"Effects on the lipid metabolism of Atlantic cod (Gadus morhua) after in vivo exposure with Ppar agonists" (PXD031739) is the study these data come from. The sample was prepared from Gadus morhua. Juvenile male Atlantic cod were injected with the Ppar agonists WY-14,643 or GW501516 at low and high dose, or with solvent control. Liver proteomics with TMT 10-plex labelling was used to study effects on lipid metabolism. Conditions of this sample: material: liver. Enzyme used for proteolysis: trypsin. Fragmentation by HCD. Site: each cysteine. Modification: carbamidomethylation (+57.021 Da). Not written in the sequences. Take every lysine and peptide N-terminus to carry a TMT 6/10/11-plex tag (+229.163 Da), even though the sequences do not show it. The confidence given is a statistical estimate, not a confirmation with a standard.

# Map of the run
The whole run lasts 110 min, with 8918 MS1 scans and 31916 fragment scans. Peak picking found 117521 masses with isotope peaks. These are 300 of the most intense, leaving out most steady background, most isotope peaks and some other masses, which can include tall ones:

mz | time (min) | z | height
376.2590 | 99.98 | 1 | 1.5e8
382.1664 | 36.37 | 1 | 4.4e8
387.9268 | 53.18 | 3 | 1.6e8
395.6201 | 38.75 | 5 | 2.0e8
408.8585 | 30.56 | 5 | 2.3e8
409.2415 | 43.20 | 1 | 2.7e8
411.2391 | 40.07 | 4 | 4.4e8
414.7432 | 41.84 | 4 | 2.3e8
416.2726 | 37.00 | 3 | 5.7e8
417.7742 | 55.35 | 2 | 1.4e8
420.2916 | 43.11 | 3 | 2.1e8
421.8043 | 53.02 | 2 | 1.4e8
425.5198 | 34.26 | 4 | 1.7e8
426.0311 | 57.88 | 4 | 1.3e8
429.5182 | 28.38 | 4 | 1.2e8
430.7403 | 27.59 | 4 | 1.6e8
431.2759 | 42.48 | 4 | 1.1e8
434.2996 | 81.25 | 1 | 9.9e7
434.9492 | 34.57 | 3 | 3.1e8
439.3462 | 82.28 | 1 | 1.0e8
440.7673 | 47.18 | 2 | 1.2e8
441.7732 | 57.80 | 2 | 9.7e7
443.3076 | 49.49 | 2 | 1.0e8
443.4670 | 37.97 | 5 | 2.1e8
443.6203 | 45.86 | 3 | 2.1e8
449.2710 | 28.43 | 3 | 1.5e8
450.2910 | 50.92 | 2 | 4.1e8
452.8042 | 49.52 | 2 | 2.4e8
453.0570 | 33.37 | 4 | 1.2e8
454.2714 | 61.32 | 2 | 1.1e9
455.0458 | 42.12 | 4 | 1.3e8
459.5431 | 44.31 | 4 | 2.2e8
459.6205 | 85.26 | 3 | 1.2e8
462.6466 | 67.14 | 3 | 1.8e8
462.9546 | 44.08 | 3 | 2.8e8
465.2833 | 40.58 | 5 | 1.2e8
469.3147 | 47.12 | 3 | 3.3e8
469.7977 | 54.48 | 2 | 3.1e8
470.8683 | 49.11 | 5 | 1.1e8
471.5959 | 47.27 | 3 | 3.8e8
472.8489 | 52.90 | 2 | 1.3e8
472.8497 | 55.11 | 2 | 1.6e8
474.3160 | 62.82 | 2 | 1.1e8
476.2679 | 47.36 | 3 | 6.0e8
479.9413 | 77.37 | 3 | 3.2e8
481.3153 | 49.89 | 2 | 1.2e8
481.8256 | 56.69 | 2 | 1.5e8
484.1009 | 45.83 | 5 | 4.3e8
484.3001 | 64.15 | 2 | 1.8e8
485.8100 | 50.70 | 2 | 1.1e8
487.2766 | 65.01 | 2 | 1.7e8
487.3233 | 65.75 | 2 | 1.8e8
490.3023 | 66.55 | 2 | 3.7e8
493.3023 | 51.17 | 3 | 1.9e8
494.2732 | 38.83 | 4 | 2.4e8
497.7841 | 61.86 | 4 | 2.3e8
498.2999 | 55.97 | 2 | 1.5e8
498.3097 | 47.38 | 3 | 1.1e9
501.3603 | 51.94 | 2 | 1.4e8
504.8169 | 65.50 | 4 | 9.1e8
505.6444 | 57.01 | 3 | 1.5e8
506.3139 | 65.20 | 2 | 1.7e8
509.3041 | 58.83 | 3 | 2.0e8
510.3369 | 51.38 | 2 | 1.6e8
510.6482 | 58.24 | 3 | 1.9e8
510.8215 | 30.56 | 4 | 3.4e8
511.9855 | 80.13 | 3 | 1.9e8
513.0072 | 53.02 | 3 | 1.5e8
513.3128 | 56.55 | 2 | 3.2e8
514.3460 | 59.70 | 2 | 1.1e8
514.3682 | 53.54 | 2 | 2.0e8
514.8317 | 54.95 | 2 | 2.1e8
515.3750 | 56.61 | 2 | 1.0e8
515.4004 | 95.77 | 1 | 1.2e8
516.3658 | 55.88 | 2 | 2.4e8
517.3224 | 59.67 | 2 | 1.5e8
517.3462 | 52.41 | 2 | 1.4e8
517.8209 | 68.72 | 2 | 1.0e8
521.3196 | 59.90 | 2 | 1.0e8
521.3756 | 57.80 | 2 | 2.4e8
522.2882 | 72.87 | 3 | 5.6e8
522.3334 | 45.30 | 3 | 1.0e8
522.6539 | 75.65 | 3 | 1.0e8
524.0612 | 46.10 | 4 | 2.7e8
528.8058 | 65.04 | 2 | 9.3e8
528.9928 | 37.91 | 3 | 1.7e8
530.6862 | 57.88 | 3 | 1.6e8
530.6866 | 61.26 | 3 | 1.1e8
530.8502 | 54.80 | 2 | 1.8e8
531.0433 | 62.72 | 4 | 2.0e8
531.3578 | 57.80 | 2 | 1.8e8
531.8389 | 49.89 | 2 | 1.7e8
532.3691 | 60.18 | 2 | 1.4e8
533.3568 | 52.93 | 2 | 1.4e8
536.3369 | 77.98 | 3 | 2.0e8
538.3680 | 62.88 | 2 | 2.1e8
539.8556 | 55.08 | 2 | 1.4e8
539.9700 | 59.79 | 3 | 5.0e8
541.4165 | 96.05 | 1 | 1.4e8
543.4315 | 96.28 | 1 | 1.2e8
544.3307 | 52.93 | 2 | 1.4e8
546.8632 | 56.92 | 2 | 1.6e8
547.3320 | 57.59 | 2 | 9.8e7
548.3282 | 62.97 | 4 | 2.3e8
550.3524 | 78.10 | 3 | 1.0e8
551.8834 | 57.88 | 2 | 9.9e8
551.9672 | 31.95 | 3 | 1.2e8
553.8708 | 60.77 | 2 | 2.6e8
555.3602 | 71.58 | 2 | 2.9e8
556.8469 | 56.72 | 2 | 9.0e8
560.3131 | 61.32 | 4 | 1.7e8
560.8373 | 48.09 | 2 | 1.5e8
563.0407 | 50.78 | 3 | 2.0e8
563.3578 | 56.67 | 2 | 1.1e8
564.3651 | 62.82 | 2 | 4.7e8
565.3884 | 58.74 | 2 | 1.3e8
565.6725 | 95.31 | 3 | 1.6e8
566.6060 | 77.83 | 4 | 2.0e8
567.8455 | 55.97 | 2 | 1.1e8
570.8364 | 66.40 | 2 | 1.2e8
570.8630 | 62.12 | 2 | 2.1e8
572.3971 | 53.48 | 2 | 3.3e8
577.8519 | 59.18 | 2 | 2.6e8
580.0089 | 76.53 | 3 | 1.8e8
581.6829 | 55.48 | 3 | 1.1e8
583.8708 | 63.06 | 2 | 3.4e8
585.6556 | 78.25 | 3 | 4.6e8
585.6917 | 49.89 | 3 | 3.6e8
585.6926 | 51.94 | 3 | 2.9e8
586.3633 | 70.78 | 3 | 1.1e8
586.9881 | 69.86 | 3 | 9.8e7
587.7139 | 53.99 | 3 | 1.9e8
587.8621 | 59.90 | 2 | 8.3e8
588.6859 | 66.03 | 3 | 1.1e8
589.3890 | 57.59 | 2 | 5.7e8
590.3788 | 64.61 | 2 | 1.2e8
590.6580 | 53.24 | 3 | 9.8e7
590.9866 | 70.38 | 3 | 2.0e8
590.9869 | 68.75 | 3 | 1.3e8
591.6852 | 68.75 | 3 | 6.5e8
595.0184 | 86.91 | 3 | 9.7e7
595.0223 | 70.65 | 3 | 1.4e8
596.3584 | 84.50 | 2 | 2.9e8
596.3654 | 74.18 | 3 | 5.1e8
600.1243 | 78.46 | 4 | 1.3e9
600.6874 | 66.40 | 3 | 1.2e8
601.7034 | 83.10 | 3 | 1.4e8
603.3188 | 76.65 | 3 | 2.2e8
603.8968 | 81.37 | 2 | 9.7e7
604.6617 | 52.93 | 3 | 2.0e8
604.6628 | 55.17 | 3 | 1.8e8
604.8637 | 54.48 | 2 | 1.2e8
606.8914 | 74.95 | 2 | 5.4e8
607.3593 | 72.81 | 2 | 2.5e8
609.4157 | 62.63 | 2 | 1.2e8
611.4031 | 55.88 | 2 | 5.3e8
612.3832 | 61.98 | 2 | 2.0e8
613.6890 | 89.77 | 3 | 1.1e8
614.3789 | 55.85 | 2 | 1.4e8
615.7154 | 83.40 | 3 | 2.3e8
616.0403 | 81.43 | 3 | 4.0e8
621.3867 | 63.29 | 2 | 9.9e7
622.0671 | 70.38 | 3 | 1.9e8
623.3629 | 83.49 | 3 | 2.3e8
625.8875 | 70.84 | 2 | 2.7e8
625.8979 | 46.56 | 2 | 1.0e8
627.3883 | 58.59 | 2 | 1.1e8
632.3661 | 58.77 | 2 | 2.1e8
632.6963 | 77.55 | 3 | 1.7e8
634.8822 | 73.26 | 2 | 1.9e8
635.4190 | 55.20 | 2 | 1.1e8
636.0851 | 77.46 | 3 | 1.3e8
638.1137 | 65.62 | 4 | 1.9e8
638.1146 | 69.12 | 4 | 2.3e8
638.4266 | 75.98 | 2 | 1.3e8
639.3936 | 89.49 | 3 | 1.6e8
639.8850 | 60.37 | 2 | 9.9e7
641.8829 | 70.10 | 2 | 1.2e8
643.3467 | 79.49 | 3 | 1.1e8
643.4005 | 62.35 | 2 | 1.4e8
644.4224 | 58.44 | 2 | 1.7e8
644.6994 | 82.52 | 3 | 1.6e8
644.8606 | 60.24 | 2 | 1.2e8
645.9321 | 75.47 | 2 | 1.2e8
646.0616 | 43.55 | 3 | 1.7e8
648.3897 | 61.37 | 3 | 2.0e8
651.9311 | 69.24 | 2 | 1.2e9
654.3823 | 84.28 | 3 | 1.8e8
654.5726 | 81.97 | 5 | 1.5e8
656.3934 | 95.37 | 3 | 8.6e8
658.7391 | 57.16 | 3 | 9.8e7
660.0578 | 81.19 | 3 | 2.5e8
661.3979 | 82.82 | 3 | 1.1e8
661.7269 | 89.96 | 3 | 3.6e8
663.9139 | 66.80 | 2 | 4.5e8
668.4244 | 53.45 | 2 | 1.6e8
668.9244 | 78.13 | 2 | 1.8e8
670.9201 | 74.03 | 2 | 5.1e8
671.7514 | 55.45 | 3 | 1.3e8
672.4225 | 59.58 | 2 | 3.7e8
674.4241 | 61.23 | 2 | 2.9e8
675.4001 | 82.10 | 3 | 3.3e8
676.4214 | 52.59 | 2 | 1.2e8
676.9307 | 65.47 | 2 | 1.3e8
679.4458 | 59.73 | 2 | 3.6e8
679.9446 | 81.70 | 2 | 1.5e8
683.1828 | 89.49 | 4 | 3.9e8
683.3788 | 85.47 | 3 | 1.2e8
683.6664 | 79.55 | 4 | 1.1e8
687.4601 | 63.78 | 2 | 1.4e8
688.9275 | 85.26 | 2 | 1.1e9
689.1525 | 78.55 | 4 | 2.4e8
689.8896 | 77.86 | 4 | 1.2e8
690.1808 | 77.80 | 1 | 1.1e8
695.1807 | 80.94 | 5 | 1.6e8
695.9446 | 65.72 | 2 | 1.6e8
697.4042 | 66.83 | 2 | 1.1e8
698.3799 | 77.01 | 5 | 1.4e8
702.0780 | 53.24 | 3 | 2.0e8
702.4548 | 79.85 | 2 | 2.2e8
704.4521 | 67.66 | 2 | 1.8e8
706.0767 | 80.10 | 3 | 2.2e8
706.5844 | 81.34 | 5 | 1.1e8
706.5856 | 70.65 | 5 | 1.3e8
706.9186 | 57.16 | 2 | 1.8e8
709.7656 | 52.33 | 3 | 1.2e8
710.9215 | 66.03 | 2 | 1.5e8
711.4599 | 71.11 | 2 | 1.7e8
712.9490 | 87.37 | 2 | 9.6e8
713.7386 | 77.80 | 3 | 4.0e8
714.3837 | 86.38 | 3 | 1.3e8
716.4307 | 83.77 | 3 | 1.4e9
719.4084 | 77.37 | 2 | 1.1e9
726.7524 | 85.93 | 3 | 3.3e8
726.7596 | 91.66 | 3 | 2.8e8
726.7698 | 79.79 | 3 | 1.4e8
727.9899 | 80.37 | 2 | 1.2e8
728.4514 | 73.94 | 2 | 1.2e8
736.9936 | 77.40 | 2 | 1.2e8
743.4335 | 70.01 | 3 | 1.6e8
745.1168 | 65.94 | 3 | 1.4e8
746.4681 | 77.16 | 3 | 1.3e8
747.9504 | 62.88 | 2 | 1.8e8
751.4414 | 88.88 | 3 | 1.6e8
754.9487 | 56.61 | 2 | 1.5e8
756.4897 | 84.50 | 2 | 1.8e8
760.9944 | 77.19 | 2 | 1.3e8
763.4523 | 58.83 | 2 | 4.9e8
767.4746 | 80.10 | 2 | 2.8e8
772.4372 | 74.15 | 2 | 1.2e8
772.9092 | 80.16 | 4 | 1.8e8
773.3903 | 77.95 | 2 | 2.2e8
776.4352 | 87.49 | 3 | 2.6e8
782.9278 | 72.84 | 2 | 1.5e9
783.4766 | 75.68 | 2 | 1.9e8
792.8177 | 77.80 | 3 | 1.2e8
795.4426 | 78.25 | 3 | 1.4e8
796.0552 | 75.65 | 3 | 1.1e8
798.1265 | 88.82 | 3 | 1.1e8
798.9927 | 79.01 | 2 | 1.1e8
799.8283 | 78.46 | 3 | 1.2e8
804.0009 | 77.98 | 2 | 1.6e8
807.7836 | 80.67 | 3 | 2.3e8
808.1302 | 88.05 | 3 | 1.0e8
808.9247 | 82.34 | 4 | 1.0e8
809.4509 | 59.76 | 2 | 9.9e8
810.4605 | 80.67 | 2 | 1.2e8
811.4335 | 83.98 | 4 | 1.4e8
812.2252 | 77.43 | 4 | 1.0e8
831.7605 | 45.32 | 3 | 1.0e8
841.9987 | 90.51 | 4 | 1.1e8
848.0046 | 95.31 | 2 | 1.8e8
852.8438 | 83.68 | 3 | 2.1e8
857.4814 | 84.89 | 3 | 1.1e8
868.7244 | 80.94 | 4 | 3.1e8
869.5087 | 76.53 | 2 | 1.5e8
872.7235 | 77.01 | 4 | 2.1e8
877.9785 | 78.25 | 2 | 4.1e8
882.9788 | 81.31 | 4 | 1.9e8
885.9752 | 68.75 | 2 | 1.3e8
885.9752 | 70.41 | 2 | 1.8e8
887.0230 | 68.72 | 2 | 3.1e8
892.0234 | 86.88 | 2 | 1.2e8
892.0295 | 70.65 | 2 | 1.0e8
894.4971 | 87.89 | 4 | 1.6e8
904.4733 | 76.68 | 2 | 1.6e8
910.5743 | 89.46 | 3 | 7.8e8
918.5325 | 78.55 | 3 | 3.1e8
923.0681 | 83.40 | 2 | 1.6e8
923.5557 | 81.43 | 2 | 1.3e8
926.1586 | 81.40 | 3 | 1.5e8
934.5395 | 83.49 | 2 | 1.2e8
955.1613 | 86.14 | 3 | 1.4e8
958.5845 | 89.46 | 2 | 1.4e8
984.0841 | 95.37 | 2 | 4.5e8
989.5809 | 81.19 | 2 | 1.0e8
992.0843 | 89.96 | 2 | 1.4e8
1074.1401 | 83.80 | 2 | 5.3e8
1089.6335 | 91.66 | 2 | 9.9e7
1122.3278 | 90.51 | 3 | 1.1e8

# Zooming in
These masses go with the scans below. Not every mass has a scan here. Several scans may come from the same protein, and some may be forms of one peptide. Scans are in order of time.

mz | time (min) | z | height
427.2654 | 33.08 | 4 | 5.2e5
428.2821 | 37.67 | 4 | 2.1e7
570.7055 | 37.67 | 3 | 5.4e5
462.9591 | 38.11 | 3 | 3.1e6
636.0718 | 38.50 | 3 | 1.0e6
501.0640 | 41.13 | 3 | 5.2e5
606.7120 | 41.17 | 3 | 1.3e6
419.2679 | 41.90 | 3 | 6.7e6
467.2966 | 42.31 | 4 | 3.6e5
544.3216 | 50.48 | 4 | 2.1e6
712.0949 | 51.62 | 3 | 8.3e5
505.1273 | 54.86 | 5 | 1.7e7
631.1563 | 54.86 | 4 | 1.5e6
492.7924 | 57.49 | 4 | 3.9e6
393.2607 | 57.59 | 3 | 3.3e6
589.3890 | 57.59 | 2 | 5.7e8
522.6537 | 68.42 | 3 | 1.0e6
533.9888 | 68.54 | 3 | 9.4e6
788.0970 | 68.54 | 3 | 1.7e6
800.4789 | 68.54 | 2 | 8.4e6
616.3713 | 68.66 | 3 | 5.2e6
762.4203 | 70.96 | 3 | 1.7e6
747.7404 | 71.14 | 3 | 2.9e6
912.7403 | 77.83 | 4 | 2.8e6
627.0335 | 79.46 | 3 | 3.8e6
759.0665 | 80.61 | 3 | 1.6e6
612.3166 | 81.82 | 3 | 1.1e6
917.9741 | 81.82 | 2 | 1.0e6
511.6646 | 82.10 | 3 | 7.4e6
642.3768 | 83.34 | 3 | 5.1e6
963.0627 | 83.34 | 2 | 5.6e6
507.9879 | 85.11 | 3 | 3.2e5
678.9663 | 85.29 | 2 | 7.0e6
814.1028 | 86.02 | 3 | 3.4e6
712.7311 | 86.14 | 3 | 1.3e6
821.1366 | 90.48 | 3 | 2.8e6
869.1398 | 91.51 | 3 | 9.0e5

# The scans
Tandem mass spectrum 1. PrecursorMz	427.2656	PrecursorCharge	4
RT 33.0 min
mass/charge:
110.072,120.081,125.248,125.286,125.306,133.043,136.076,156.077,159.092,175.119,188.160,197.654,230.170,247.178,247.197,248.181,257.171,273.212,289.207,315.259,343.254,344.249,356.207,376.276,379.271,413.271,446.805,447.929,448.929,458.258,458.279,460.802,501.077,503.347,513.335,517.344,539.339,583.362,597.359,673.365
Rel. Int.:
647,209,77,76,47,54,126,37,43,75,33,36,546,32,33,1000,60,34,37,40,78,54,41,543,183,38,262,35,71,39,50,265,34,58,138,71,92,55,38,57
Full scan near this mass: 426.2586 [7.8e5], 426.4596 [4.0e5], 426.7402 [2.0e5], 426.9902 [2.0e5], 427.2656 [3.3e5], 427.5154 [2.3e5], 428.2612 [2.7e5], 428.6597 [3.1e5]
Explained peaks: y1 376.276; y2 513.335; y2^2+ 257.171; y3 673.365; b3^2+ 379.271; b4^2+ 460.802; b5^2+ 517.344; b6^2+ 597.359; Imm-H 110.072; Imm-C(cam) 133.043; Imm-Y 136.076; cleaved tag 230.170
Assignment: KLGYICHK (confidence 99%)
From: Mannose receptor, C type 1b (mrc1b, A0A8C5AJY3)

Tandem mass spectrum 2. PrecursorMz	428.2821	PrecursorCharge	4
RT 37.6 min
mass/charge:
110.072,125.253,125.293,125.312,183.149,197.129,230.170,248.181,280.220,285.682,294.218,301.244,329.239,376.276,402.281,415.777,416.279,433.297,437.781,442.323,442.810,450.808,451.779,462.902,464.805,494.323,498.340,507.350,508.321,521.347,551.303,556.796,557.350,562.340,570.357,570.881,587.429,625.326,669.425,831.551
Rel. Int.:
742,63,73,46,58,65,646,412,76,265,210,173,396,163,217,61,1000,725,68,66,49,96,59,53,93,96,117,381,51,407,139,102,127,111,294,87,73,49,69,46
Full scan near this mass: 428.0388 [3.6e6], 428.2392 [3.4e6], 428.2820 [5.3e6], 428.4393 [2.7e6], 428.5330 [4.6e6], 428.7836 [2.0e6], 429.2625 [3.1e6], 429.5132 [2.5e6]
Explained peaks: y1 376.276; y2 433.297; y3 570.357; y3^2+ 285.682; y4 669.425; y8^2+ 562.340; b1 587.429; b1^2+ 294.218; b3 831.551; b3^2+ 416.279; b4^2+ 464.805; b5^2+ 521.347; b6^2+ 570.881; Imm-H 110.072; cleaved tag 230.170
Assignment: KPFPIVHGK (confidence 99%)
From: Ubiquitin carboxyl-terminal hydrolase (A0A8C4ZUP3)

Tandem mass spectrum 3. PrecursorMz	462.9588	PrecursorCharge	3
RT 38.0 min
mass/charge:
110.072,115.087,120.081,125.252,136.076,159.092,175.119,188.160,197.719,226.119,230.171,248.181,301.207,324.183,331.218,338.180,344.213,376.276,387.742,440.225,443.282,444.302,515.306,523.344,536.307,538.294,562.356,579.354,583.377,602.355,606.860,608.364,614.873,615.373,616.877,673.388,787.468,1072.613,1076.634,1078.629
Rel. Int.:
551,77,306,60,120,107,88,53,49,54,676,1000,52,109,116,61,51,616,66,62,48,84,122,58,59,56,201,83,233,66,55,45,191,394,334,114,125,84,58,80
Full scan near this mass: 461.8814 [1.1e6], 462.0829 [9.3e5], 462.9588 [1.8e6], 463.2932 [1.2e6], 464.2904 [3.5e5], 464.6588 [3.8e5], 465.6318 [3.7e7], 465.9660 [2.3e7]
Explained peaks: y1 376.276; y2 562.356; y4 787.468; b1 331.218; b2 444.302; y3-NH3 673.388; b3-NH3 583.377; Imm-W 159.092; cleaved tag 230.171
Assignment: TLRPQWK (confidence 90%)
From: ethanolamine kinase (LOC115551442, A0A8C5A4K0)

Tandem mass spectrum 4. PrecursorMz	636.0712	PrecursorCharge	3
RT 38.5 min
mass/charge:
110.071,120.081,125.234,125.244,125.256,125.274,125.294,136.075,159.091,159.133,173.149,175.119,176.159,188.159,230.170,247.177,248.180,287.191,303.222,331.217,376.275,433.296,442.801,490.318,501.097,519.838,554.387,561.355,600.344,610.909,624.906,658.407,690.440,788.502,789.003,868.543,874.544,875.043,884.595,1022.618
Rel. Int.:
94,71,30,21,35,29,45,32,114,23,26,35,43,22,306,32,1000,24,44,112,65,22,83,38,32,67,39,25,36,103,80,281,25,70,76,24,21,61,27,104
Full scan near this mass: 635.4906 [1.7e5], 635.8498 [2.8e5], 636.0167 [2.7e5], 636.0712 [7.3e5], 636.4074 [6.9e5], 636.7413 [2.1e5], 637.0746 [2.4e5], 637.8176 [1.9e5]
Explained peaks: y1 376.275; y2 490.318; y3 561.355; y4 658.407; y6 868.543; y8 1022.618; y9^2+ 690.440; y11^2+ 788.502; b1 331.217; b4 884.595; b4^2+ 442.801; b6^2+ 519.838; b8^2+ 624.906; a1 303.222; internal-PVK 554.387; cleaved tag 230.170; y11^2+ isotope 789.003
Assignment: TPVKPGPIPANK (confidence 90%)
From: YLP motif-containing protein 1 (YLPM1, A0A8C5BAB0)

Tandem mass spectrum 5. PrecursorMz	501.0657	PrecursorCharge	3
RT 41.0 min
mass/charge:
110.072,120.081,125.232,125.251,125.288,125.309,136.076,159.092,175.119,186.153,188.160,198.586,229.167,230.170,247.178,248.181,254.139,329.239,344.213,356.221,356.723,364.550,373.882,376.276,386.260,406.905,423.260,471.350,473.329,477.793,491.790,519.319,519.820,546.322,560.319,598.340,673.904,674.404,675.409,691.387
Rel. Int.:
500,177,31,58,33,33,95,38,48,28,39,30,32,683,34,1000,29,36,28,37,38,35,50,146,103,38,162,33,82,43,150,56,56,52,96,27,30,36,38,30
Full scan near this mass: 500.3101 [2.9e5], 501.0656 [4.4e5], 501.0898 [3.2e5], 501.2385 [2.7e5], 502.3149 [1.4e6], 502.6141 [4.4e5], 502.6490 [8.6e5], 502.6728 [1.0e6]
Explained peaks: no assignments
Assignment: unassigned

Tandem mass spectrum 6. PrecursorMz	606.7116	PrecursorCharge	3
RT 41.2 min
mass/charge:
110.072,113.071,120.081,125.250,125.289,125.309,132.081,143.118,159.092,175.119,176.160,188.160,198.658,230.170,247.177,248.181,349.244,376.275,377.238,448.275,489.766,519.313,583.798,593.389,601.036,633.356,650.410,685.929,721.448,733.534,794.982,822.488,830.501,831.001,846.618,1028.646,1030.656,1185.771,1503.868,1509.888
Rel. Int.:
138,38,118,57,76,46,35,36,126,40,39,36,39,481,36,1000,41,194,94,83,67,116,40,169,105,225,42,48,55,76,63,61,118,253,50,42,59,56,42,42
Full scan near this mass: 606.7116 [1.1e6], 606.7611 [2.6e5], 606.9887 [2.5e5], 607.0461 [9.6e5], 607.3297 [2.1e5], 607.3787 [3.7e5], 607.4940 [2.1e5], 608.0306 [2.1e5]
Explained peaks: y1 376.275; y2 733.534; y3 846.618; y6 1185.771; y6^2+ 593.389; y7^2+ 650.410; y8^2+ 685.929; y9^2+ 721.448; b1 377.238; b2 448.275; b3 519.313; b4 633.356; a1 349.244; prec-NH3^3+ 601.036; Imm-F 120.081; cleaved tag 230.170
Assignment: FAANPNQIKK (confidence 99%)
From: ELAV-like protein (A0A8C5CDK5)

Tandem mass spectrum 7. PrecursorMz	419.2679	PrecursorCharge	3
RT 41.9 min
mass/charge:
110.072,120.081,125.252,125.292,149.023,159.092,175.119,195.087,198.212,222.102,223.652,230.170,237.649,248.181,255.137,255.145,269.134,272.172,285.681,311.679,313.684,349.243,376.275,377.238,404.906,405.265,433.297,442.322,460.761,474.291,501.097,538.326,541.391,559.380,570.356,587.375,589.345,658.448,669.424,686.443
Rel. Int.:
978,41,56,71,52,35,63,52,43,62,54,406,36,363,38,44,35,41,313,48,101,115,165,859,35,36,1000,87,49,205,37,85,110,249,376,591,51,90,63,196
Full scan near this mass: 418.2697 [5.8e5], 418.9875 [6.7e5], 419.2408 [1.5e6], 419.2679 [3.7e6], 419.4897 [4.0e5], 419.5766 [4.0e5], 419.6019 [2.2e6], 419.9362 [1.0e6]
Against scan 2, the neutral mass is about 454.32 Da lighter. Recurring here: that scan's y1, y2, y3, y3^2+ and y4. Shifted by that mass: scan 2's b3 to 377.238 (b1 here).
Explained peaks: y1 376.275; y2 433.297; y3 570.356; y3^2+ 285.681; y4 669.424; b1 377.238; b2 474.291; b3 587.375; b4 686.443; a1 349.243; a3 559.380; a4 658.448; internal-HG 195.087; Imm-H 110.072; Imm-F 120.081; cleaved tag 230.170
Assignment: FPIVHGK (confidence 99%)
From: Ubiquitin carboxyl-terminal hydrolase (A0A8C4ZUP3)

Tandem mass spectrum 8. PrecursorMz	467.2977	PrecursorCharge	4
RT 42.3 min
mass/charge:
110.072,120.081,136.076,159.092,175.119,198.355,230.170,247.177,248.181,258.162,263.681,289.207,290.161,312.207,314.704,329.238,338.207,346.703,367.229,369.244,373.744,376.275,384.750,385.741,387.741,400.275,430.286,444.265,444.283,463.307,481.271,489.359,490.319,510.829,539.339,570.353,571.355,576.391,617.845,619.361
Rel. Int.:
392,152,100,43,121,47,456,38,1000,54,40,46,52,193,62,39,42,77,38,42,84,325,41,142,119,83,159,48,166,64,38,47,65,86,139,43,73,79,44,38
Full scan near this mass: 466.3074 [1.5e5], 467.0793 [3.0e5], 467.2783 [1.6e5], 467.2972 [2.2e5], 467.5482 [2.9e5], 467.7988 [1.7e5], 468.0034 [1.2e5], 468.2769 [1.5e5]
Explained peaks: y1 376.275; y2 490.319; y3 619.361; b5^2+ 384.750; b7-NH3^2+ 510.829; cleaved tag 230.170
Assignment: RPTALLRPLENK (confidence 80%) or something unlisted (confidence 20%)
From: Zinc finger, CCHC domain containing 4 (zcchc4, A0A8C4Z6J2), if the peptide is right

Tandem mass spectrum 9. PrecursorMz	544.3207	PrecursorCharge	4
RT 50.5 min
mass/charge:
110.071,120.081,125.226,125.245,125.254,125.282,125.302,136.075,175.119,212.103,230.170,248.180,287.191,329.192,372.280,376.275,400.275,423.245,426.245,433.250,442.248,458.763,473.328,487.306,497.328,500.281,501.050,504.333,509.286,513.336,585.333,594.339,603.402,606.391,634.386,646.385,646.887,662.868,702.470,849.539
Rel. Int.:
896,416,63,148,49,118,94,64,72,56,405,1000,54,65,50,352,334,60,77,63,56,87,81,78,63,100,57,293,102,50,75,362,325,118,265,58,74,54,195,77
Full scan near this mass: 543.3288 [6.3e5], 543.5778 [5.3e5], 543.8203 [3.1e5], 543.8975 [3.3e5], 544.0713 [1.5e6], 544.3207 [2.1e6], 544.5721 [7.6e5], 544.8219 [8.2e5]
Explained peaks: y1 376.275; y2 504.333; y3 603.402; y4 702.470; y5 849.539; b1 287.191; b2 400.275; b3 497.328; b4 634.386; b6^2+ 423.245; b7^2+ 458.763; b8^2+ 509.286; b10^2+ 594.339; b11^2+ 662.868; b11^3+ 442.248; y2-NH3 487.306; b8-H2O^2+ 500.281; b10-H2O^2+ 585.333; a2 372.280; a4 606.391; internal-PN 212.103; Imm-H 110.071; Imm-F 120.081; cleaved tag 230.170
Assignment: GLPHPNATIGHFVVQK selected as M+1 (confidence 99%)
From: Heat shock protein 4a (HSPA4, A0A8C4Z9V0)

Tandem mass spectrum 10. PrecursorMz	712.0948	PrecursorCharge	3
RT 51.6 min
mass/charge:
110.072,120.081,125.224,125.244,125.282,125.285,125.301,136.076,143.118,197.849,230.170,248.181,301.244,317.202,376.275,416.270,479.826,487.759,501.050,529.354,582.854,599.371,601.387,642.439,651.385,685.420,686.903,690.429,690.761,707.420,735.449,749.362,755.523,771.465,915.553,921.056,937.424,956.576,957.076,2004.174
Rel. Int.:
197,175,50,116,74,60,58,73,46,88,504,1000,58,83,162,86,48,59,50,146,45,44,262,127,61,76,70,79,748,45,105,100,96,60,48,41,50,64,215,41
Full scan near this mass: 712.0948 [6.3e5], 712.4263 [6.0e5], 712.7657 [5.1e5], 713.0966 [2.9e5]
Explained peaks: y1 376.275; y3 601.387; y4^2+ 479.826; b1 317.202; b2 416.270; b3 529.354; b4 642.439; b5 755.523; b6 915.553; prec-CH4SO^3+ 690.761; cleaved tag 230.170
Assignment: SVLLLCNM(+15.99)KPQK (confidence 99%)
From: Tyrosine--tRNA ligase (YARS1, A0A8C5F5L0)

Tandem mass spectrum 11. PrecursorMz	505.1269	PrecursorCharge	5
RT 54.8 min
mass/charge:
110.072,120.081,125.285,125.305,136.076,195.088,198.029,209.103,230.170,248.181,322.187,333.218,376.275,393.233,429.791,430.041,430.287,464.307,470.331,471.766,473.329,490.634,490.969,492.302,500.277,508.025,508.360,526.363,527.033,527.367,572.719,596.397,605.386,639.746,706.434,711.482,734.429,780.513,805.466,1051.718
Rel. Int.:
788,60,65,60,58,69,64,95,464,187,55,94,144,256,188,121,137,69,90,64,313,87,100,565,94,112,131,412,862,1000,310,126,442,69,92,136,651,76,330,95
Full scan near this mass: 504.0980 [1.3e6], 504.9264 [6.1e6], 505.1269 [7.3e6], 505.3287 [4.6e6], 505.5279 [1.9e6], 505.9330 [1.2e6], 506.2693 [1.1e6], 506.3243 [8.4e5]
Explained peaks: y1 376.275; y2 473.329; y7 1051.718; y7^2+ 526.363; y8^3+ 470.331; y9^3+ 508.025; y10^3+ 527.033; y11^3+ 572.719; y12^3+ 596.397; b1 393.233; b2 492.302; b3 605.386; b4 734.429; b5 805.466; b6^2+ 471.766; b7^2+ 500.277; b9^3+ 490.634; a2 464.307; a4 706.434; internal-HG 195.088; internal-AH 209.103; Imm-H 110.072; Imm-Y 136.076; cleaved tag 230.170; b9^3+ isotope 490.969; y9^3+ isotope 508.360; y10^3+ isotope 527.367
Assignment: YVLEAHGLKPIVLRPK selected as M+1 (confidence 99%)
From: Histidine ammonia-lyase (HAL, A0A8C4ZAW6)

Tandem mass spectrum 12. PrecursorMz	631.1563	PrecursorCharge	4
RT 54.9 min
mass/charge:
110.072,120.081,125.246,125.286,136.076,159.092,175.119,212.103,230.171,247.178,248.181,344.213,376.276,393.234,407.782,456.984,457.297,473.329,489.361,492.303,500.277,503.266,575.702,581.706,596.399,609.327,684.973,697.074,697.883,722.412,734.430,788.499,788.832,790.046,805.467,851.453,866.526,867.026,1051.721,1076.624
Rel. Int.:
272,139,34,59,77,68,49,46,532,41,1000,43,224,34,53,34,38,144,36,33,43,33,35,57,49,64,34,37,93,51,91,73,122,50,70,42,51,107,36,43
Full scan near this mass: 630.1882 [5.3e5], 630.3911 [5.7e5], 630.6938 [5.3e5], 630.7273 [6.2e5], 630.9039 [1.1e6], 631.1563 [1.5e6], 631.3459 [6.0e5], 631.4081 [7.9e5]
Explained peaks: y1 376.276; y2 473.329; y7 1051.721; y10^2+ 790.046; y12^3+ 596.399; b1 393.234; b2 492.303; b4 734.430; b5 805.467; b7^2+ 500.277; Imm-H 110.072; Imm-Y 136.076; cleaved tag 230.171
Assignment: YVLEAHGLKPIVLRPK selected as M+1 (confidence 99%)
From: Histidine ammonia-lyase (HAL, A0A8C4ZAW6)

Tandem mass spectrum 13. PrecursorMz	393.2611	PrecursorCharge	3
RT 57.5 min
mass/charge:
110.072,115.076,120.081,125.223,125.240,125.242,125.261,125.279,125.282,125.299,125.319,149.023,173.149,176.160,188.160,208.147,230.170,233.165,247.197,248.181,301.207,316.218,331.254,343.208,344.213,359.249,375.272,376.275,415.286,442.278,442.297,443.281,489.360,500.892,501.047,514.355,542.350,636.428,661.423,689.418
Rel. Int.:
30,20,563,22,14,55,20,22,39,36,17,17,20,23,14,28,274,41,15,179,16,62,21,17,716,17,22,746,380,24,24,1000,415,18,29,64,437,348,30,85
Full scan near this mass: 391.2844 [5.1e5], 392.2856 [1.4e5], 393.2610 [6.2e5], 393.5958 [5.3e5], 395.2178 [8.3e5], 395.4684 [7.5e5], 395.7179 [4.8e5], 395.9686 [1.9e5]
Explained peaks: y1 376.275; y2 489.360; y3 636.428; b1 301.207; b3 443.281; b4 542.350; b5 689.418; y1-NH3 359.249; a3 415.286; a4 514.355; a5 661.423; Imm-F 120.081; cleaved tag 230.170
Assignment: AAAVFIK (confidence 95%)
From: Growth hormone releasing hormone receptor (A0A8C4ZRL4)

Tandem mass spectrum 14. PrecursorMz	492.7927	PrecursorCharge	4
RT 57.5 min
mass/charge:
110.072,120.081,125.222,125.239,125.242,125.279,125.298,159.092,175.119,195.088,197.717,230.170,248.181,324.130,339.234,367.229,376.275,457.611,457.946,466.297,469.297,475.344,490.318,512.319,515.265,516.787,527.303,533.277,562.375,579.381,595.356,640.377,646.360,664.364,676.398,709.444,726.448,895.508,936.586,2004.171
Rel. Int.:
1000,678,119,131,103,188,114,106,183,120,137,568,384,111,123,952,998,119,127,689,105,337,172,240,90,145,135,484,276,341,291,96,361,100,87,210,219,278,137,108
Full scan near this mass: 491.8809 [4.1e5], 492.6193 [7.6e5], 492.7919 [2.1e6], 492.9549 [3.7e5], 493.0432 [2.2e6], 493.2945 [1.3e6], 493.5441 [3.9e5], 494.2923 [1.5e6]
Explained peaks: y1 376.275; y2 475.344; y3 562.375; y4 709.444; y6 895.508; y7^2+ 516.787; b1 367.229; b2 466.297; b3 579.381; b4 726.448; b6 936.586; a1 339.234; internal-HG 195.088; internal-HGE 324.130; Imm-H 110.072; Imm-F 120.081; cleaved tag 230.170
Assignment: HVLFPLHGEFSVK (confidence 99%)
From: Tyrosine--tRNA ligase (YARS1, A0A8C5F5L0)

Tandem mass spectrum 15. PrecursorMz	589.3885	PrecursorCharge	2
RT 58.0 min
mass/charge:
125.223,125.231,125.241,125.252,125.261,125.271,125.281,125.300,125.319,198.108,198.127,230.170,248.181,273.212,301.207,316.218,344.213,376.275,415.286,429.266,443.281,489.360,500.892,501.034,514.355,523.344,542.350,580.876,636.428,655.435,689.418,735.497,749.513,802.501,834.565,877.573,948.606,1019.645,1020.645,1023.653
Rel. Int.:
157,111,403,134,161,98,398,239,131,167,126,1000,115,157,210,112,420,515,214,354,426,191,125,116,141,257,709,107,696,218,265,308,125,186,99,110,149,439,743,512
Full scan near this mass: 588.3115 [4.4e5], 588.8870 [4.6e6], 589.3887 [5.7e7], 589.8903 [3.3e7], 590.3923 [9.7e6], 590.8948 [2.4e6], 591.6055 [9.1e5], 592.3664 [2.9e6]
Same neutral mass as scan 13, at another charge and at about the same time. Shared peaks include that scan's b1, b3, b4, b5, y1, y2 and y3.
Explained peaks: y1 376.275; y2 489.360; y3 636.428; y4 735.497; y6 877.573; b1 301.207; b3 443.281; b4 542.350; b5 689.418; b6 802.501; a1 273.212; a3 415.286; a4 514.355; prec-NH3^2+ 580.876; cleaved tag 230.170
Assignment: AAAVFIK (confidence 95%)
From: Growth hormone releasing hormone receptor (A0A8C4ZRL4)

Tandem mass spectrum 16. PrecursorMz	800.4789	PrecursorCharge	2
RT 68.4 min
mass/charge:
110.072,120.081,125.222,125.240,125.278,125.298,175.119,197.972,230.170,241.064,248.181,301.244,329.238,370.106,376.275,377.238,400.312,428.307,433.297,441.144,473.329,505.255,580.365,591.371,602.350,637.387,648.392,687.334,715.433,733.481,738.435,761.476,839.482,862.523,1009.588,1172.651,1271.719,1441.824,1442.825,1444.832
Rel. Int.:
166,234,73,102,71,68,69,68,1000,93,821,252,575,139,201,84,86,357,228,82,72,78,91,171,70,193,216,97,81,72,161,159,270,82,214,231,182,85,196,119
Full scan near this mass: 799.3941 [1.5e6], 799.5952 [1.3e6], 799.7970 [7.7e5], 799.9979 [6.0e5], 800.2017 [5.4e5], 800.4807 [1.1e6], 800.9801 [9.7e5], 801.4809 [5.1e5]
Explained peaks: y1 376.275; y2 433.297; y3 580.365; y4 637.387; y5 738.435; y6 839.482; y8 1009.588; y9 1172.651; y10 1271.719; b1 329.238; b2 428.307; b3 591.371; b4 648.392; b5 761.476; b6 862.523; a1 301.244; a2 400.312; a5 733.481; Imm-F 120.081; cleaved tag 230.170
Assignment: VVYGITTGFGK (confidence 99%)
From: Histidine ammonia-lyase (HAL, A0A8C4ZAW6)

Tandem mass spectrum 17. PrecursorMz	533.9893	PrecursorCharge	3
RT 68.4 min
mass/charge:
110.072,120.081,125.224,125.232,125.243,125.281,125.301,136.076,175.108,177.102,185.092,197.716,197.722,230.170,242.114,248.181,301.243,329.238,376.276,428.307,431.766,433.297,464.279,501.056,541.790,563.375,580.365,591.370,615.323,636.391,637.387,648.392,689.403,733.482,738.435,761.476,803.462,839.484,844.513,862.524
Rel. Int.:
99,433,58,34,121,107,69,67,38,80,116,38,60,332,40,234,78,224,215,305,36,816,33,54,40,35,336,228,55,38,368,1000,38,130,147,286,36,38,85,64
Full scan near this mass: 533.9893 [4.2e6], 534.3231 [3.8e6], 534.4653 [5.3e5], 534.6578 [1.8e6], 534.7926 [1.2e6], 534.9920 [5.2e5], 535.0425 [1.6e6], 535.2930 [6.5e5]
Same neutral mass as scan 16, at another charge and at about the same time. Shared peaks include scan 16's b5, b6, y1, y2, y3, y4, y5 and y6.
Explained peaks: y1 376.276; y2 433.297; y3 580.365; y4 637.387; y5 738.435; y6 839.484; b1 329.238; b2 428.307; b3 591.370; b4 648.392; b5 761.476; b6 862.524; b6-H2O 844.513; a1 301.243; a3 563.375; a5 733.482; Imm-F 120.081; Imm-Y 136.076; cleaved tag 230.170
Assignment: VVYGITTGFGK (confidence 99%)
From: Histidine ammonia-lyase (HAL, A0A8C4ZAW6)

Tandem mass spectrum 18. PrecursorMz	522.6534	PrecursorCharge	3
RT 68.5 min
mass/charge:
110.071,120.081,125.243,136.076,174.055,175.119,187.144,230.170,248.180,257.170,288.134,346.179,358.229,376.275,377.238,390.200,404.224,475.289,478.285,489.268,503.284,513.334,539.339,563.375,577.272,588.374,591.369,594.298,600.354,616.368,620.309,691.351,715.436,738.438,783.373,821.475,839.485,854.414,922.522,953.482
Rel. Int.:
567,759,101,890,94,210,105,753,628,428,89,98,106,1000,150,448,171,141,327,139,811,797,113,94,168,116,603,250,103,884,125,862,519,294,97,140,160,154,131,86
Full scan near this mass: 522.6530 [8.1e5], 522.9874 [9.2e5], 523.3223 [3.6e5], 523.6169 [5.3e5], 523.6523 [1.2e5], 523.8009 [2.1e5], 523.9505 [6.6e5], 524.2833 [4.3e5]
Explained peaks: y1 376.275; y2 513.334; y2^2+ 257.170; b1 377.238; b2 478.285; b3 591.369; b4 738.438; b5 839.485; b5-H2O 821.475; b6-H2O 922.522; a3 563.375; Imm-H 110.071; Imm-F 120.081; cleaved tag 230.170
Assignment: FTLFTTIHK (confidence 99%)
From: GMP reductase (GMPR, A0A8C5ABU1)

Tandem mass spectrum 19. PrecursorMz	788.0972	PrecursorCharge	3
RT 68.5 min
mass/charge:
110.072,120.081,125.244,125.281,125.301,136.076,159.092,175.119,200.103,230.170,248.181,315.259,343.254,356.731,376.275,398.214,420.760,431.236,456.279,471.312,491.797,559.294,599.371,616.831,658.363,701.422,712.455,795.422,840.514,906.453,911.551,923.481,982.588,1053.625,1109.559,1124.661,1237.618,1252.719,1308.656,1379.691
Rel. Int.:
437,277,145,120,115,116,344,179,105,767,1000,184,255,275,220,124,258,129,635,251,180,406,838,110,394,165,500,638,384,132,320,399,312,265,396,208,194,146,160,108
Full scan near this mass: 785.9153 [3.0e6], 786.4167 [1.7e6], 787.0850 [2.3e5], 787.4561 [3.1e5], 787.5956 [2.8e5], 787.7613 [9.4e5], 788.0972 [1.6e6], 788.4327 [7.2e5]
Explained peaks: y1 175.119; y3 431.236; y4 559.294; y5 658.363; y6 795.422; y6^2+ 398.214; y7 923.481; y8 1109.559; y9 1237.618; y10 1308.656; y11 1379.691; b1 343.254; b2 471.312; b3 599.371; b4 712.455; b5 840.514; b6 911.551; b7 982.588; b8 1053.625; b9 1124.661; b10 1252.719; y7-NH3 906.453; a1 315.259; internal-QA 200.103; Imm-H 110.072; Imm-W 159.092; cleaved tag 230.170
Assignment: LQQLQAAAAQWQHVQQQR selected as M+1 (confidence 99%)
From: YLP motif-containing protein 1 (YLPM1, A0A8C5BAB0)

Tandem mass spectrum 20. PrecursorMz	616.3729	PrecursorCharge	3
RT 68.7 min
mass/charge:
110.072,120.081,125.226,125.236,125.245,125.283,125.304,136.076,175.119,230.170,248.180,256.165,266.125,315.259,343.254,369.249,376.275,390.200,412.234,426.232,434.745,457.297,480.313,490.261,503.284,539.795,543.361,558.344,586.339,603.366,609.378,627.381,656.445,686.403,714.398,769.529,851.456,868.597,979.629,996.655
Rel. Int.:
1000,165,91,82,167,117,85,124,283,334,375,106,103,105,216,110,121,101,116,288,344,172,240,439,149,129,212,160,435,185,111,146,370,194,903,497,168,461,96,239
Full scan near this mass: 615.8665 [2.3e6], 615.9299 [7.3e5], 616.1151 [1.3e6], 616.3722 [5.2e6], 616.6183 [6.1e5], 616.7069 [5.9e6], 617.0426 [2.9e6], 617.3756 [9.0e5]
Explained peaks: y1 175.119; y5 543.361; y6 656.445; y7 769.529; y8 868.597; y9 996.655; b1 343.254; b2 457.297; b3 586.339; b4 714.398; b5 851.456; b5^2+ 426.232; b6^2+ 490.261; b7^2+ 539.795; y9-NH3 979.629; a1 315.259; a3 558.344; a4 686.403; internal-LAA 256.165; internal-QH 266.125; internal-ILAA 369.249; Imm-H 110.072; cleaved tag 230.170
Assignment: LNEQHQVILAALLR (confidence 99%)
From: Arf-GAP domain-containing protein (A0A8C5F8R8)

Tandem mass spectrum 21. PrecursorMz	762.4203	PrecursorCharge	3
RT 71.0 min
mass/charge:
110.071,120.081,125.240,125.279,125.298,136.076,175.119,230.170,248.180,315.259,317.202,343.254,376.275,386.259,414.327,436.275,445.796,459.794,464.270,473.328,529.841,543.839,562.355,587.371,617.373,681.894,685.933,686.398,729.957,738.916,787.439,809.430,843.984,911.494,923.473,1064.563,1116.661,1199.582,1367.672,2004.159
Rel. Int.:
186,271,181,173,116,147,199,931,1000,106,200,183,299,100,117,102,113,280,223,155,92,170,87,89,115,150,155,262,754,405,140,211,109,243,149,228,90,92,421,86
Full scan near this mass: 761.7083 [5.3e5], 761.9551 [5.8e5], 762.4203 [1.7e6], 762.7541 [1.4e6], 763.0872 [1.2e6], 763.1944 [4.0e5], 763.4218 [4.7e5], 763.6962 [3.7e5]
Explained peaks: y1 175.119; y6 809.430; y7 923.473; y9 1199.582; y11 1367.672; y13^2+ 911.494; b1 317.202; b2 464.270; b4^2+ 459.794; b6^2+ 543.839; b7^2+ 617.373; b8^2+ 681.894; b9^2+ 738.916; b10^2+ 787.439; b11^2+ 843.984; a2 436.275; Imm-F 120.081; Imm-Y 136.076; cleaved tag 230.170
Assignment: SFPKPAFENPLYFNR (confidence 99%)
From: Mannose receptor, C type 1b (mrc1b, A0A8C5AJY3)

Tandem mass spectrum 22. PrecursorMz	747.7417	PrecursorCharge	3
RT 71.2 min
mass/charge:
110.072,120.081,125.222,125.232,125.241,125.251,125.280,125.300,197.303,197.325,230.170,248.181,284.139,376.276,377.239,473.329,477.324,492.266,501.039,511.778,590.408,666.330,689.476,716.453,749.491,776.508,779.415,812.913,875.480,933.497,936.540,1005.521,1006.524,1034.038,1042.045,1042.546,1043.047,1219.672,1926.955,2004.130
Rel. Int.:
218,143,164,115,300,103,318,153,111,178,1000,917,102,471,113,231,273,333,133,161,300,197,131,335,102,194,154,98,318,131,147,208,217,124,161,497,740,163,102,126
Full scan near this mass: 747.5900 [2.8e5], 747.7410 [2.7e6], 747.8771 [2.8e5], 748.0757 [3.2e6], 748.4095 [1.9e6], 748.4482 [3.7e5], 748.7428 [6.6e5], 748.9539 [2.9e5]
Explained peaks: y1 376.276; y2 477.324; y3 590.408; y4 689.476; y5 776.508; y6 936.540; y8 1219.672; y13^2+ 875.480; b1 377.239; b2 492.266; b4 666.330; b5 779.415; b7^2+ 511.778; b7-NH3 1005.521; Imm-F 120.081; cleaved tag 230.170; b7-NH3 isotope 1006.524
Assignment: FDSSISRPWCSVLTK (confidence 99%)
From: Mannose receptor, C type 1b (mrc1b, A0A8C5AJY3)

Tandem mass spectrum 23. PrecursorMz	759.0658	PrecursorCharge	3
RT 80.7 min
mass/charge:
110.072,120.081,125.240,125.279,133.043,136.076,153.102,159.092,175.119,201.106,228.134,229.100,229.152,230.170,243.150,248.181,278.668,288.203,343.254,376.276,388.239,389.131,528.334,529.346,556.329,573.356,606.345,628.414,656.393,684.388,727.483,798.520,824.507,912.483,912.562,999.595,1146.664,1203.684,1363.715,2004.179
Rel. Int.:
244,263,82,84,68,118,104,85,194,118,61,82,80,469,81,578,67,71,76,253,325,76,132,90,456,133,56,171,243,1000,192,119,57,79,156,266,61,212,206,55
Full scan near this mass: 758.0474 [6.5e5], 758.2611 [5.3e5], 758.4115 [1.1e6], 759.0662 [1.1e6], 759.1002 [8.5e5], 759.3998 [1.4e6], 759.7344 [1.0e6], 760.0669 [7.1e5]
Explained peaks: y1 175.119; y2 288.203; y4 529.346; y5 628.414; y6 727.483; y7 798.520; y8 912.562; y9 999.595; y10 1146.664; y11 1203.684; y12 1363.715; b2 388.239; b4 556.329; b5 684.388; b7 912.483; a4 528.334; a5 656.393; internal-PM-CO 201.106; internal-VQ 228.134; internal-PM 229.100; internal-PMC 389.131; Imm-F 120.081; Imm-C(cam) 133.043; cleaved tag 230.170
Assignment: GTPAQPMCGFSNAVVQILR (confidence 99%)
From: Glutaredoxin-related protein 5, mitochondrial (glrx5, A0A8C5FGV2)

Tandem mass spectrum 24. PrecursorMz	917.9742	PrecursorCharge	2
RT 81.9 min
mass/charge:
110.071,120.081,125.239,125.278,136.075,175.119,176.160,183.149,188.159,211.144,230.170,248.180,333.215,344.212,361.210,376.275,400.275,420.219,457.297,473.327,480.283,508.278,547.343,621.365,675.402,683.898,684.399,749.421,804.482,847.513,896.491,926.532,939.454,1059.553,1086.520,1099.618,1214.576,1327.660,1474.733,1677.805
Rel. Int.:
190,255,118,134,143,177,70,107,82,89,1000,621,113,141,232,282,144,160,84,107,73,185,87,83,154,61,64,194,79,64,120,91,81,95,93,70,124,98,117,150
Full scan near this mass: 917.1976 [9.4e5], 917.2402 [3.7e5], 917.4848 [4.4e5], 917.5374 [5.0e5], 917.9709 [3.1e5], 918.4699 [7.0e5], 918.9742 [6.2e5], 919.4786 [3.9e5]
Explained peaks: y1 175.119; y4 420.219; y8 939.454; y9 1086.520; y10 1214.576; y11 1327.660; y12 1474.733; b1 361.210; b2 508.278; b3 621.365; b4 749.421; b5 896.491; b6 1059.553; a1 333.215; a2 480.283; Imm-F 120.081; Imm-Y 136.075; cleaved tag 230.170
Assignment: MFLQFYLNESGTR (confidence 99%)
From: H/ACA ribonucleoprotein complex subunit 3 (nop10, A0A8C5AT67)

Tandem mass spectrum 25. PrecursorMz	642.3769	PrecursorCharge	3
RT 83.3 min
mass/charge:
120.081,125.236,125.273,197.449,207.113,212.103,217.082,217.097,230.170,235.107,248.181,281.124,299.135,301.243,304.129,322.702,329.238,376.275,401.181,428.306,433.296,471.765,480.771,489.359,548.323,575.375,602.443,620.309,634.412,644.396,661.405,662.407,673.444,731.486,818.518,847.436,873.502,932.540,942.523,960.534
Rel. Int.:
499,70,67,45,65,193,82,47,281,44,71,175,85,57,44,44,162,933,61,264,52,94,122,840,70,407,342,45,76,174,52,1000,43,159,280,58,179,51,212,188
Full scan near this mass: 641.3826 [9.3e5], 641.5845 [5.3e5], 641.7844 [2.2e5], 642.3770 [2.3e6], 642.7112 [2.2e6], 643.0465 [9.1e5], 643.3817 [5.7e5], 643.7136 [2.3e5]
Explained peaks: y1 376.275; y2 489.359; y3 602.443; y4 731.486; y5 818.518; b1 329.238; b2 428.306; b3 575.375; b4 662.407; b6 873.502; b7 960.534; b4-H2O 644.396; b7-H2O 942.523; a1 301.243; a4 634.412; a7 932.540; internal-FS-CO 207.113; internal-PN 212.103; internal-SE 217.082; internal-FS-H2O 217.097; internal-FS 235.107; internal-SPN-H2O 281.124; internal-SPN 299.135; Imm-F 120.081; cleaved tag 230.170
Assignment: VVFSPNSFSELLK (confidence 99%)
From: peptide-methionine (S)-S-oxide reductase (msraa, A0A8C4ZL03)

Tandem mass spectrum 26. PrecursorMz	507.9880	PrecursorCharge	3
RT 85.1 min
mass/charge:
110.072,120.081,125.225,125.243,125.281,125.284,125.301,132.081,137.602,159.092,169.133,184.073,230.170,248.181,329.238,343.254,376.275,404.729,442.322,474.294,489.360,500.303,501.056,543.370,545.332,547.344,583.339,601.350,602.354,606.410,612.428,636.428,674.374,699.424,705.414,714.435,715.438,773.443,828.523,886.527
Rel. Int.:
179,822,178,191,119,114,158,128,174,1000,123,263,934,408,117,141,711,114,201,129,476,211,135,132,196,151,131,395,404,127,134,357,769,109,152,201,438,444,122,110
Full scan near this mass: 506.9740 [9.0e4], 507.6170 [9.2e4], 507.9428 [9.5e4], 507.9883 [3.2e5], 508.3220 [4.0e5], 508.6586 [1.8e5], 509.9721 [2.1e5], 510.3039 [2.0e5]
Explained peaks: y1 376.275; y2 489.360; y3 636.428; b1 343.254; b2 474.294; b3 545.332; b4 674.374; b5 773.443; b6 886.527; Imm-F 120.081; cleaved tag 230.170
Assignment: LMAEVLFLK (confidence 99%)
From: Rabaptin, RAB GTPase binding effector protein 1 (rabep1, A0A8C5C7V5)

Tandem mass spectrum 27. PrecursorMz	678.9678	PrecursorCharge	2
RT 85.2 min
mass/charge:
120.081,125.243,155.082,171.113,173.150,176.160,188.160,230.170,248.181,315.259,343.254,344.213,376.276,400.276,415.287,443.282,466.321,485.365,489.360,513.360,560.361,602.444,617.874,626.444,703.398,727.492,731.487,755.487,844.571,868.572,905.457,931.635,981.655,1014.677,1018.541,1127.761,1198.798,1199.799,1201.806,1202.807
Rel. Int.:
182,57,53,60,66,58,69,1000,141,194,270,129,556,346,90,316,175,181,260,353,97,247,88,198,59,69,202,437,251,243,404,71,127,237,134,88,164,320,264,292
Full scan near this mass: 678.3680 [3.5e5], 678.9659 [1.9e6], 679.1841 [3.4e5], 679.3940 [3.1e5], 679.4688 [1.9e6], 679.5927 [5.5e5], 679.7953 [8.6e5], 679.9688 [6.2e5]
Explained peaks: y1 376.276; y2 489.360; y3 602.444; y4 731.487; y5 844.571; y7 1014.677; b1 343.254; b2 400.276; b3 513.360; b4 626.444; b5 755.487; b6 868.572; b7 981.655; a1 315.259; a3 485.365; a5 727.492; internal-GI 171.113; cleaved tag 230.170
Assignment: LGILELLK (confidence 99%)
From: ethanolamine kinase (LOC115551442, A0A8C5A4K0)

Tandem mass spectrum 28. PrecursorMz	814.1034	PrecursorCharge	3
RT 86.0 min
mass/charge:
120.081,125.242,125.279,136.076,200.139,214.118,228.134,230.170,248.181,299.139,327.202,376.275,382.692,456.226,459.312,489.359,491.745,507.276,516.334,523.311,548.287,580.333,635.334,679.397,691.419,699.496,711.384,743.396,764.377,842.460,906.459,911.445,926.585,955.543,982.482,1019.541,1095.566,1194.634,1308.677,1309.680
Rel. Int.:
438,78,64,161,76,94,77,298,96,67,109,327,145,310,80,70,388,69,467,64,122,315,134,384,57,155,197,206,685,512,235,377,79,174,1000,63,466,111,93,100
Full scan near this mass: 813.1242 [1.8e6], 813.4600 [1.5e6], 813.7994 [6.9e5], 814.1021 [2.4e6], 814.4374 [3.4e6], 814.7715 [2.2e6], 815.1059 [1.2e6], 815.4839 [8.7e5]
Explained peaks: y1 376.275; y2 523.311; y3 580.333; y4 743.396; y5 906.459; y6 1019.541; b2 507.276; b3 635.334; b4 764.377; b5 911.445; b6 982.482; b7 1095.566; b8 1194.634; b9 1308.677; y2-CH4SO 459.312; y3-CH4SO 516.334; y4-CH4SO 679.397; y5-CH4SO 842.460; y6-CH4SO 955.543; internal-NL-CO 200.139; internal-VN 214.118; internal-NL 228.134; internal-LVN 327.202; Imm-F 120.081; Imm-Y 136.076; cleaved tag 230.170; b9 isotope 1309.680
Assignment: NYQEFALVNLIYYGM(+15.99)K (confidence 99%)
From: ATP synthase subunit gamma (ATP5F1C, A0A8C5BMF0)

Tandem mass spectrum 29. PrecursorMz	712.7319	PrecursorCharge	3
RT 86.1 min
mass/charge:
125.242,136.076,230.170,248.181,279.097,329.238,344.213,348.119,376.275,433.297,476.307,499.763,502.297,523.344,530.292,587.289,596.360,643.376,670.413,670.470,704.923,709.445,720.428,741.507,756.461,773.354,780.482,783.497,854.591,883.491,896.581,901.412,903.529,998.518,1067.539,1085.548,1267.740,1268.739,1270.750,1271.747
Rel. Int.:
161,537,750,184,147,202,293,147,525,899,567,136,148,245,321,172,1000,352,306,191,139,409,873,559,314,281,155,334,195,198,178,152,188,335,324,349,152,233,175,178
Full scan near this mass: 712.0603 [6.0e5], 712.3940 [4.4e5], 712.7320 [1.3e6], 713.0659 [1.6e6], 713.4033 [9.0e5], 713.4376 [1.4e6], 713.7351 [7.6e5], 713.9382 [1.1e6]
Explained peaks: y1 376.275; y2 433.297; y3 596.360; y4 709.445; y5 780.482; b1 329.238; b2 476.307; b4 720.428; b5 883.491; b6 998.518; b7 1085.548; b7-H2O 1067.539; internal-YD 279.097; Imm-Y 136.076; cleaved tag 230.170
Assignment: VFPFYDSLGTALYGK (confidence 99%)
From: Poly [ADP-ribose] polymerase (parp14rs1, A0A8C5FLT3)

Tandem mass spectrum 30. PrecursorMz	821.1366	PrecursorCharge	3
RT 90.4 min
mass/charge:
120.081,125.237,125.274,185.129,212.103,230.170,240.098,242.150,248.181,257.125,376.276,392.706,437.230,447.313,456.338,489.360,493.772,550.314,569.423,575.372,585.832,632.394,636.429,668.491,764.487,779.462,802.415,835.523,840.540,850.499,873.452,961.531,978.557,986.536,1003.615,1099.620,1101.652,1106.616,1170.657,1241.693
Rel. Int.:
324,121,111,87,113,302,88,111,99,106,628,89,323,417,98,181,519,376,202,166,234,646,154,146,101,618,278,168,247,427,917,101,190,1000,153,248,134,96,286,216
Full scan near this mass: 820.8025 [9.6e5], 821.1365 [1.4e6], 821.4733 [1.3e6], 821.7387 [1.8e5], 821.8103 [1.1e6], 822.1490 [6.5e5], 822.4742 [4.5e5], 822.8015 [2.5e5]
Explained peaks: y1 376.276; y2 447.313; y3 575.372; y4 632.394; y5 779.462; y6 850.499; y7 978.557; y8 1106.616; b5 802.415; b6 873.452; b7 986.536; b8 1099.620; b9 1170.657; b10 1241.693; y7-NH3 961.531; internal-AL 185.129; internal-LQ 242.150; internal-QQ 257.125; Imm-F 120.081; cleaved tag 230.170
Assignment: VQESEALLAALQQAFGQAK selected as M+1 (confidence 99%)
From: Rabaptin, RAB GTPase binding effector protein 1 (rabep1, A0A8C5C7V5)

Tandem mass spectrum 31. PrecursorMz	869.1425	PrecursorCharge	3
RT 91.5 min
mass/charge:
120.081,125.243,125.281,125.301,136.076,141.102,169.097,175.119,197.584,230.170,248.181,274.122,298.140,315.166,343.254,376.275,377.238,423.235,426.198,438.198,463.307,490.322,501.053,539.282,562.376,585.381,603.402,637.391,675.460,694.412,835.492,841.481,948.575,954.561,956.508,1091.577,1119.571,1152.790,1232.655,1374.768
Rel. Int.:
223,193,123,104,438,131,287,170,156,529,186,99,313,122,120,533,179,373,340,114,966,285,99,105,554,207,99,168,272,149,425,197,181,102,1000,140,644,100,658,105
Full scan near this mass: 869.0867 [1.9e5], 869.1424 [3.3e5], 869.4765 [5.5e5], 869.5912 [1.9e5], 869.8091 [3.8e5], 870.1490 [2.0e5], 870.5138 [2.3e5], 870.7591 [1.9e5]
Explained peaks: y1 376.275; y2 463.307; y3 562.376; y4 675.460; y5 835.492; y6 948.575; b1 377.238; b2 490.322; b3 637.391; b4 694.412; b5 841.481; b6 956.508; b7 1119.571; b8 1232.655; a7 1091.577; internal-PA-CO 141.102; internal-PA 169.097; internal-LC 274.122; internal-PAE 298.140; internal-PAEQ 426.198; internal-PAEQL 539.282; Imm-F 120.081; Imm-Y 136.076; cleaved tag 230.170
Assignment: FIFGFDYLPAEQLCLVSK (confidence 99%)
From: Myoferlin like (A0A8C5B7G8)

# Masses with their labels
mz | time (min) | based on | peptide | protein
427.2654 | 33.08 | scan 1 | KLGYICHK | mrc1b
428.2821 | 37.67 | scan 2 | KPFPIVHGK | Ubiquitin carboxyl-terminal hydrolase (A0A8C4ZUP3)
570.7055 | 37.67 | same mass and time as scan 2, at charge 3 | KPFPIVHGK | Ubiquitin carboxyl-terminal hydrolase (A0A8C4ZUP3)
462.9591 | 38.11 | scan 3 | TLRPQWK | ethanolamine kinase (A0A8C5A4K0)
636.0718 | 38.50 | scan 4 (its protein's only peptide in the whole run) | TPVKPGPIPANK | YLPM1 (rests on one peptide)
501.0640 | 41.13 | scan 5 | unknown | -
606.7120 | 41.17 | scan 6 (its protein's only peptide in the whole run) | FAANPNQIKK | ELAV-like protein (A0A8C5CDK5) (rests on one peptide)
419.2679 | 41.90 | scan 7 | FPIVHGK | Ubiquitin carboxyl-terminal hydrolase (A0A8C4ZUP3)
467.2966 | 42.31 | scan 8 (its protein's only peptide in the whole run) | RPTALLRPLENK (uncertain) | zcchc4, if the peptide is right (rests on one peptide)
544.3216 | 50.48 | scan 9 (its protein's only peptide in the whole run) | GLPHPNATIGHFVVQK selected as M+1 | HSPA4 (rests on one peptide)
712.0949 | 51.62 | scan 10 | SVLLLCNM(+15.99)KPQK | YARS1
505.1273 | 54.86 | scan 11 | YVLEAHGLKPIVLRPK selected as M+1 | HAL
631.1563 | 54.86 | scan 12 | YVLEAHGLKPIVLRPK selected as M+1 | HAL
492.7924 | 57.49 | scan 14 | HVLFPLHGEFSVK | YARS1
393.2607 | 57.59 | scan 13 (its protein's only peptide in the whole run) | AAAVFIK | Growth hormone releasing hormone receptor (A0A8C4ZRL4) (rests on one peptide)
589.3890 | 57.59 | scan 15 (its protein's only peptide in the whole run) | AAAVFIK | Growth hormone releasing hormone receptor (A0A8C4ZRL4) (rests on one peptide)
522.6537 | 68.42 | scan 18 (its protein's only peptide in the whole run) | FTLFTTIHK | GMPR (rests on one peptide)
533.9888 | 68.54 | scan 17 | VVYGITTGFGK | HAL
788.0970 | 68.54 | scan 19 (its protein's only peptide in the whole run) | LQQLQAAAAQWQHVQQQR selected as M+1 | YLPM1 (rests on one peptide)
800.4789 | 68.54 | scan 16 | VVYGITTGFGK | HAL
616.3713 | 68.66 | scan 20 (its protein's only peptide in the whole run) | LNEQHQVILAALLR | Arf-GAP domain-containing protein (A0A8C5F8R8) (rests on one peptide)
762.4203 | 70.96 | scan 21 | SFPKPAFENPLYFNR | mrc1b
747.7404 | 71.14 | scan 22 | FDSSISRPWCSVLTK | mrc1b
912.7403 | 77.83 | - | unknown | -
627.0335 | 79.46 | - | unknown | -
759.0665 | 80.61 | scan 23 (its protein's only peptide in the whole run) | GTPAQPMCGFSNAVVQILR | glrx5 (rests on one peptide)
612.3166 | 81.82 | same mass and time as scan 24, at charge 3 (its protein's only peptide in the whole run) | MFLQFYLNESGTR | nop10 (rests on one peptide)
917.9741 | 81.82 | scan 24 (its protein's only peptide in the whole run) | MFLQFYLNESGTR | nop10 (rests on one peptide)
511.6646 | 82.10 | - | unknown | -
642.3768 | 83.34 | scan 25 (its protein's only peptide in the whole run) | VVFSPNSFSELLK | msraa (rests on one peptide)
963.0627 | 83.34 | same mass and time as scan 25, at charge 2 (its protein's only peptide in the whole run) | VVFSPNSFSELLK | msraa (rests on one peptide)
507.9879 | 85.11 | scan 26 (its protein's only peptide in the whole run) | LMAEVLFLK | rabep1 (rests on one peptide)
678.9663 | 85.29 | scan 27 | LGILELLK | ethanolamine kinase (A0A8C5A4K0)
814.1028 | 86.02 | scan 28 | NYQEFALVNLIYYGM(+15.99)K | ATP5F1C
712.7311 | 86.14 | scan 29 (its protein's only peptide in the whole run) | VFPFYDSLGTALYGK | parp14rs1 (rests on one peptide)
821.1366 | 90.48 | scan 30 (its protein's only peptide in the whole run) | VQESEALLAALQQAFGQAK selected as M+1 | rabep1 (rests on one peptide)
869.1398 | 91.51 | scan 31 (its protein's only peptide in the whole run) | FIFGFDYLPAEQLCLVSK | Myoferlin like (A0A8C5B7G8) (rests on one peptide)

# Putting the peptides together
- Scans 1, 21 and 22: 3 peptides of Mannose receptor, C type 1b (mrc1b, A0A8C5AJY3). These scans cover residues 171-185, 316-323 and 1377-1391 of its 1421 residues.
- Scans 2 and 7: 2 peptides of Ubiquitin carboxyl-terminal hydrolase (A0A8C4ZUP3). These scans cover residues 156-164 of its 199 residues.
- Scans 3 and 27: 2 peptides of ethanolamine kinase (LOC115551442, A0A8C5A4K0). These scans cover residues 35-49 of its 379 residues.
- Scans 4 and 19: 2 peptides of YLP motif-containing protein 1 (YLPM1, A0A8C5BAB0). These scans cover residues 250-267 and 905-916 of its 2277 residues.
- Scans 10 and 14: 2 peptides of Tyrosine--tRNA ligase (YARS1, A0A8C5F5L0). These scans cover residues 266-278 and 421-432 of its 530 residues.
- Scans 11, 12, 16 and 17: 2 peptides of Histidine ammonia-lyase (HAL, A0A8C4ZAW6). These scans cover residues 163-173 and 286-301 of its 656 residues.
- Scans 26 and 30: 2 peptides of Rabaptin, RAB GTPase binding effector protein 1 (rabep1, A0A8C5C7V5). These scans cover residues 612-630 and 711-719 of its 871 residues.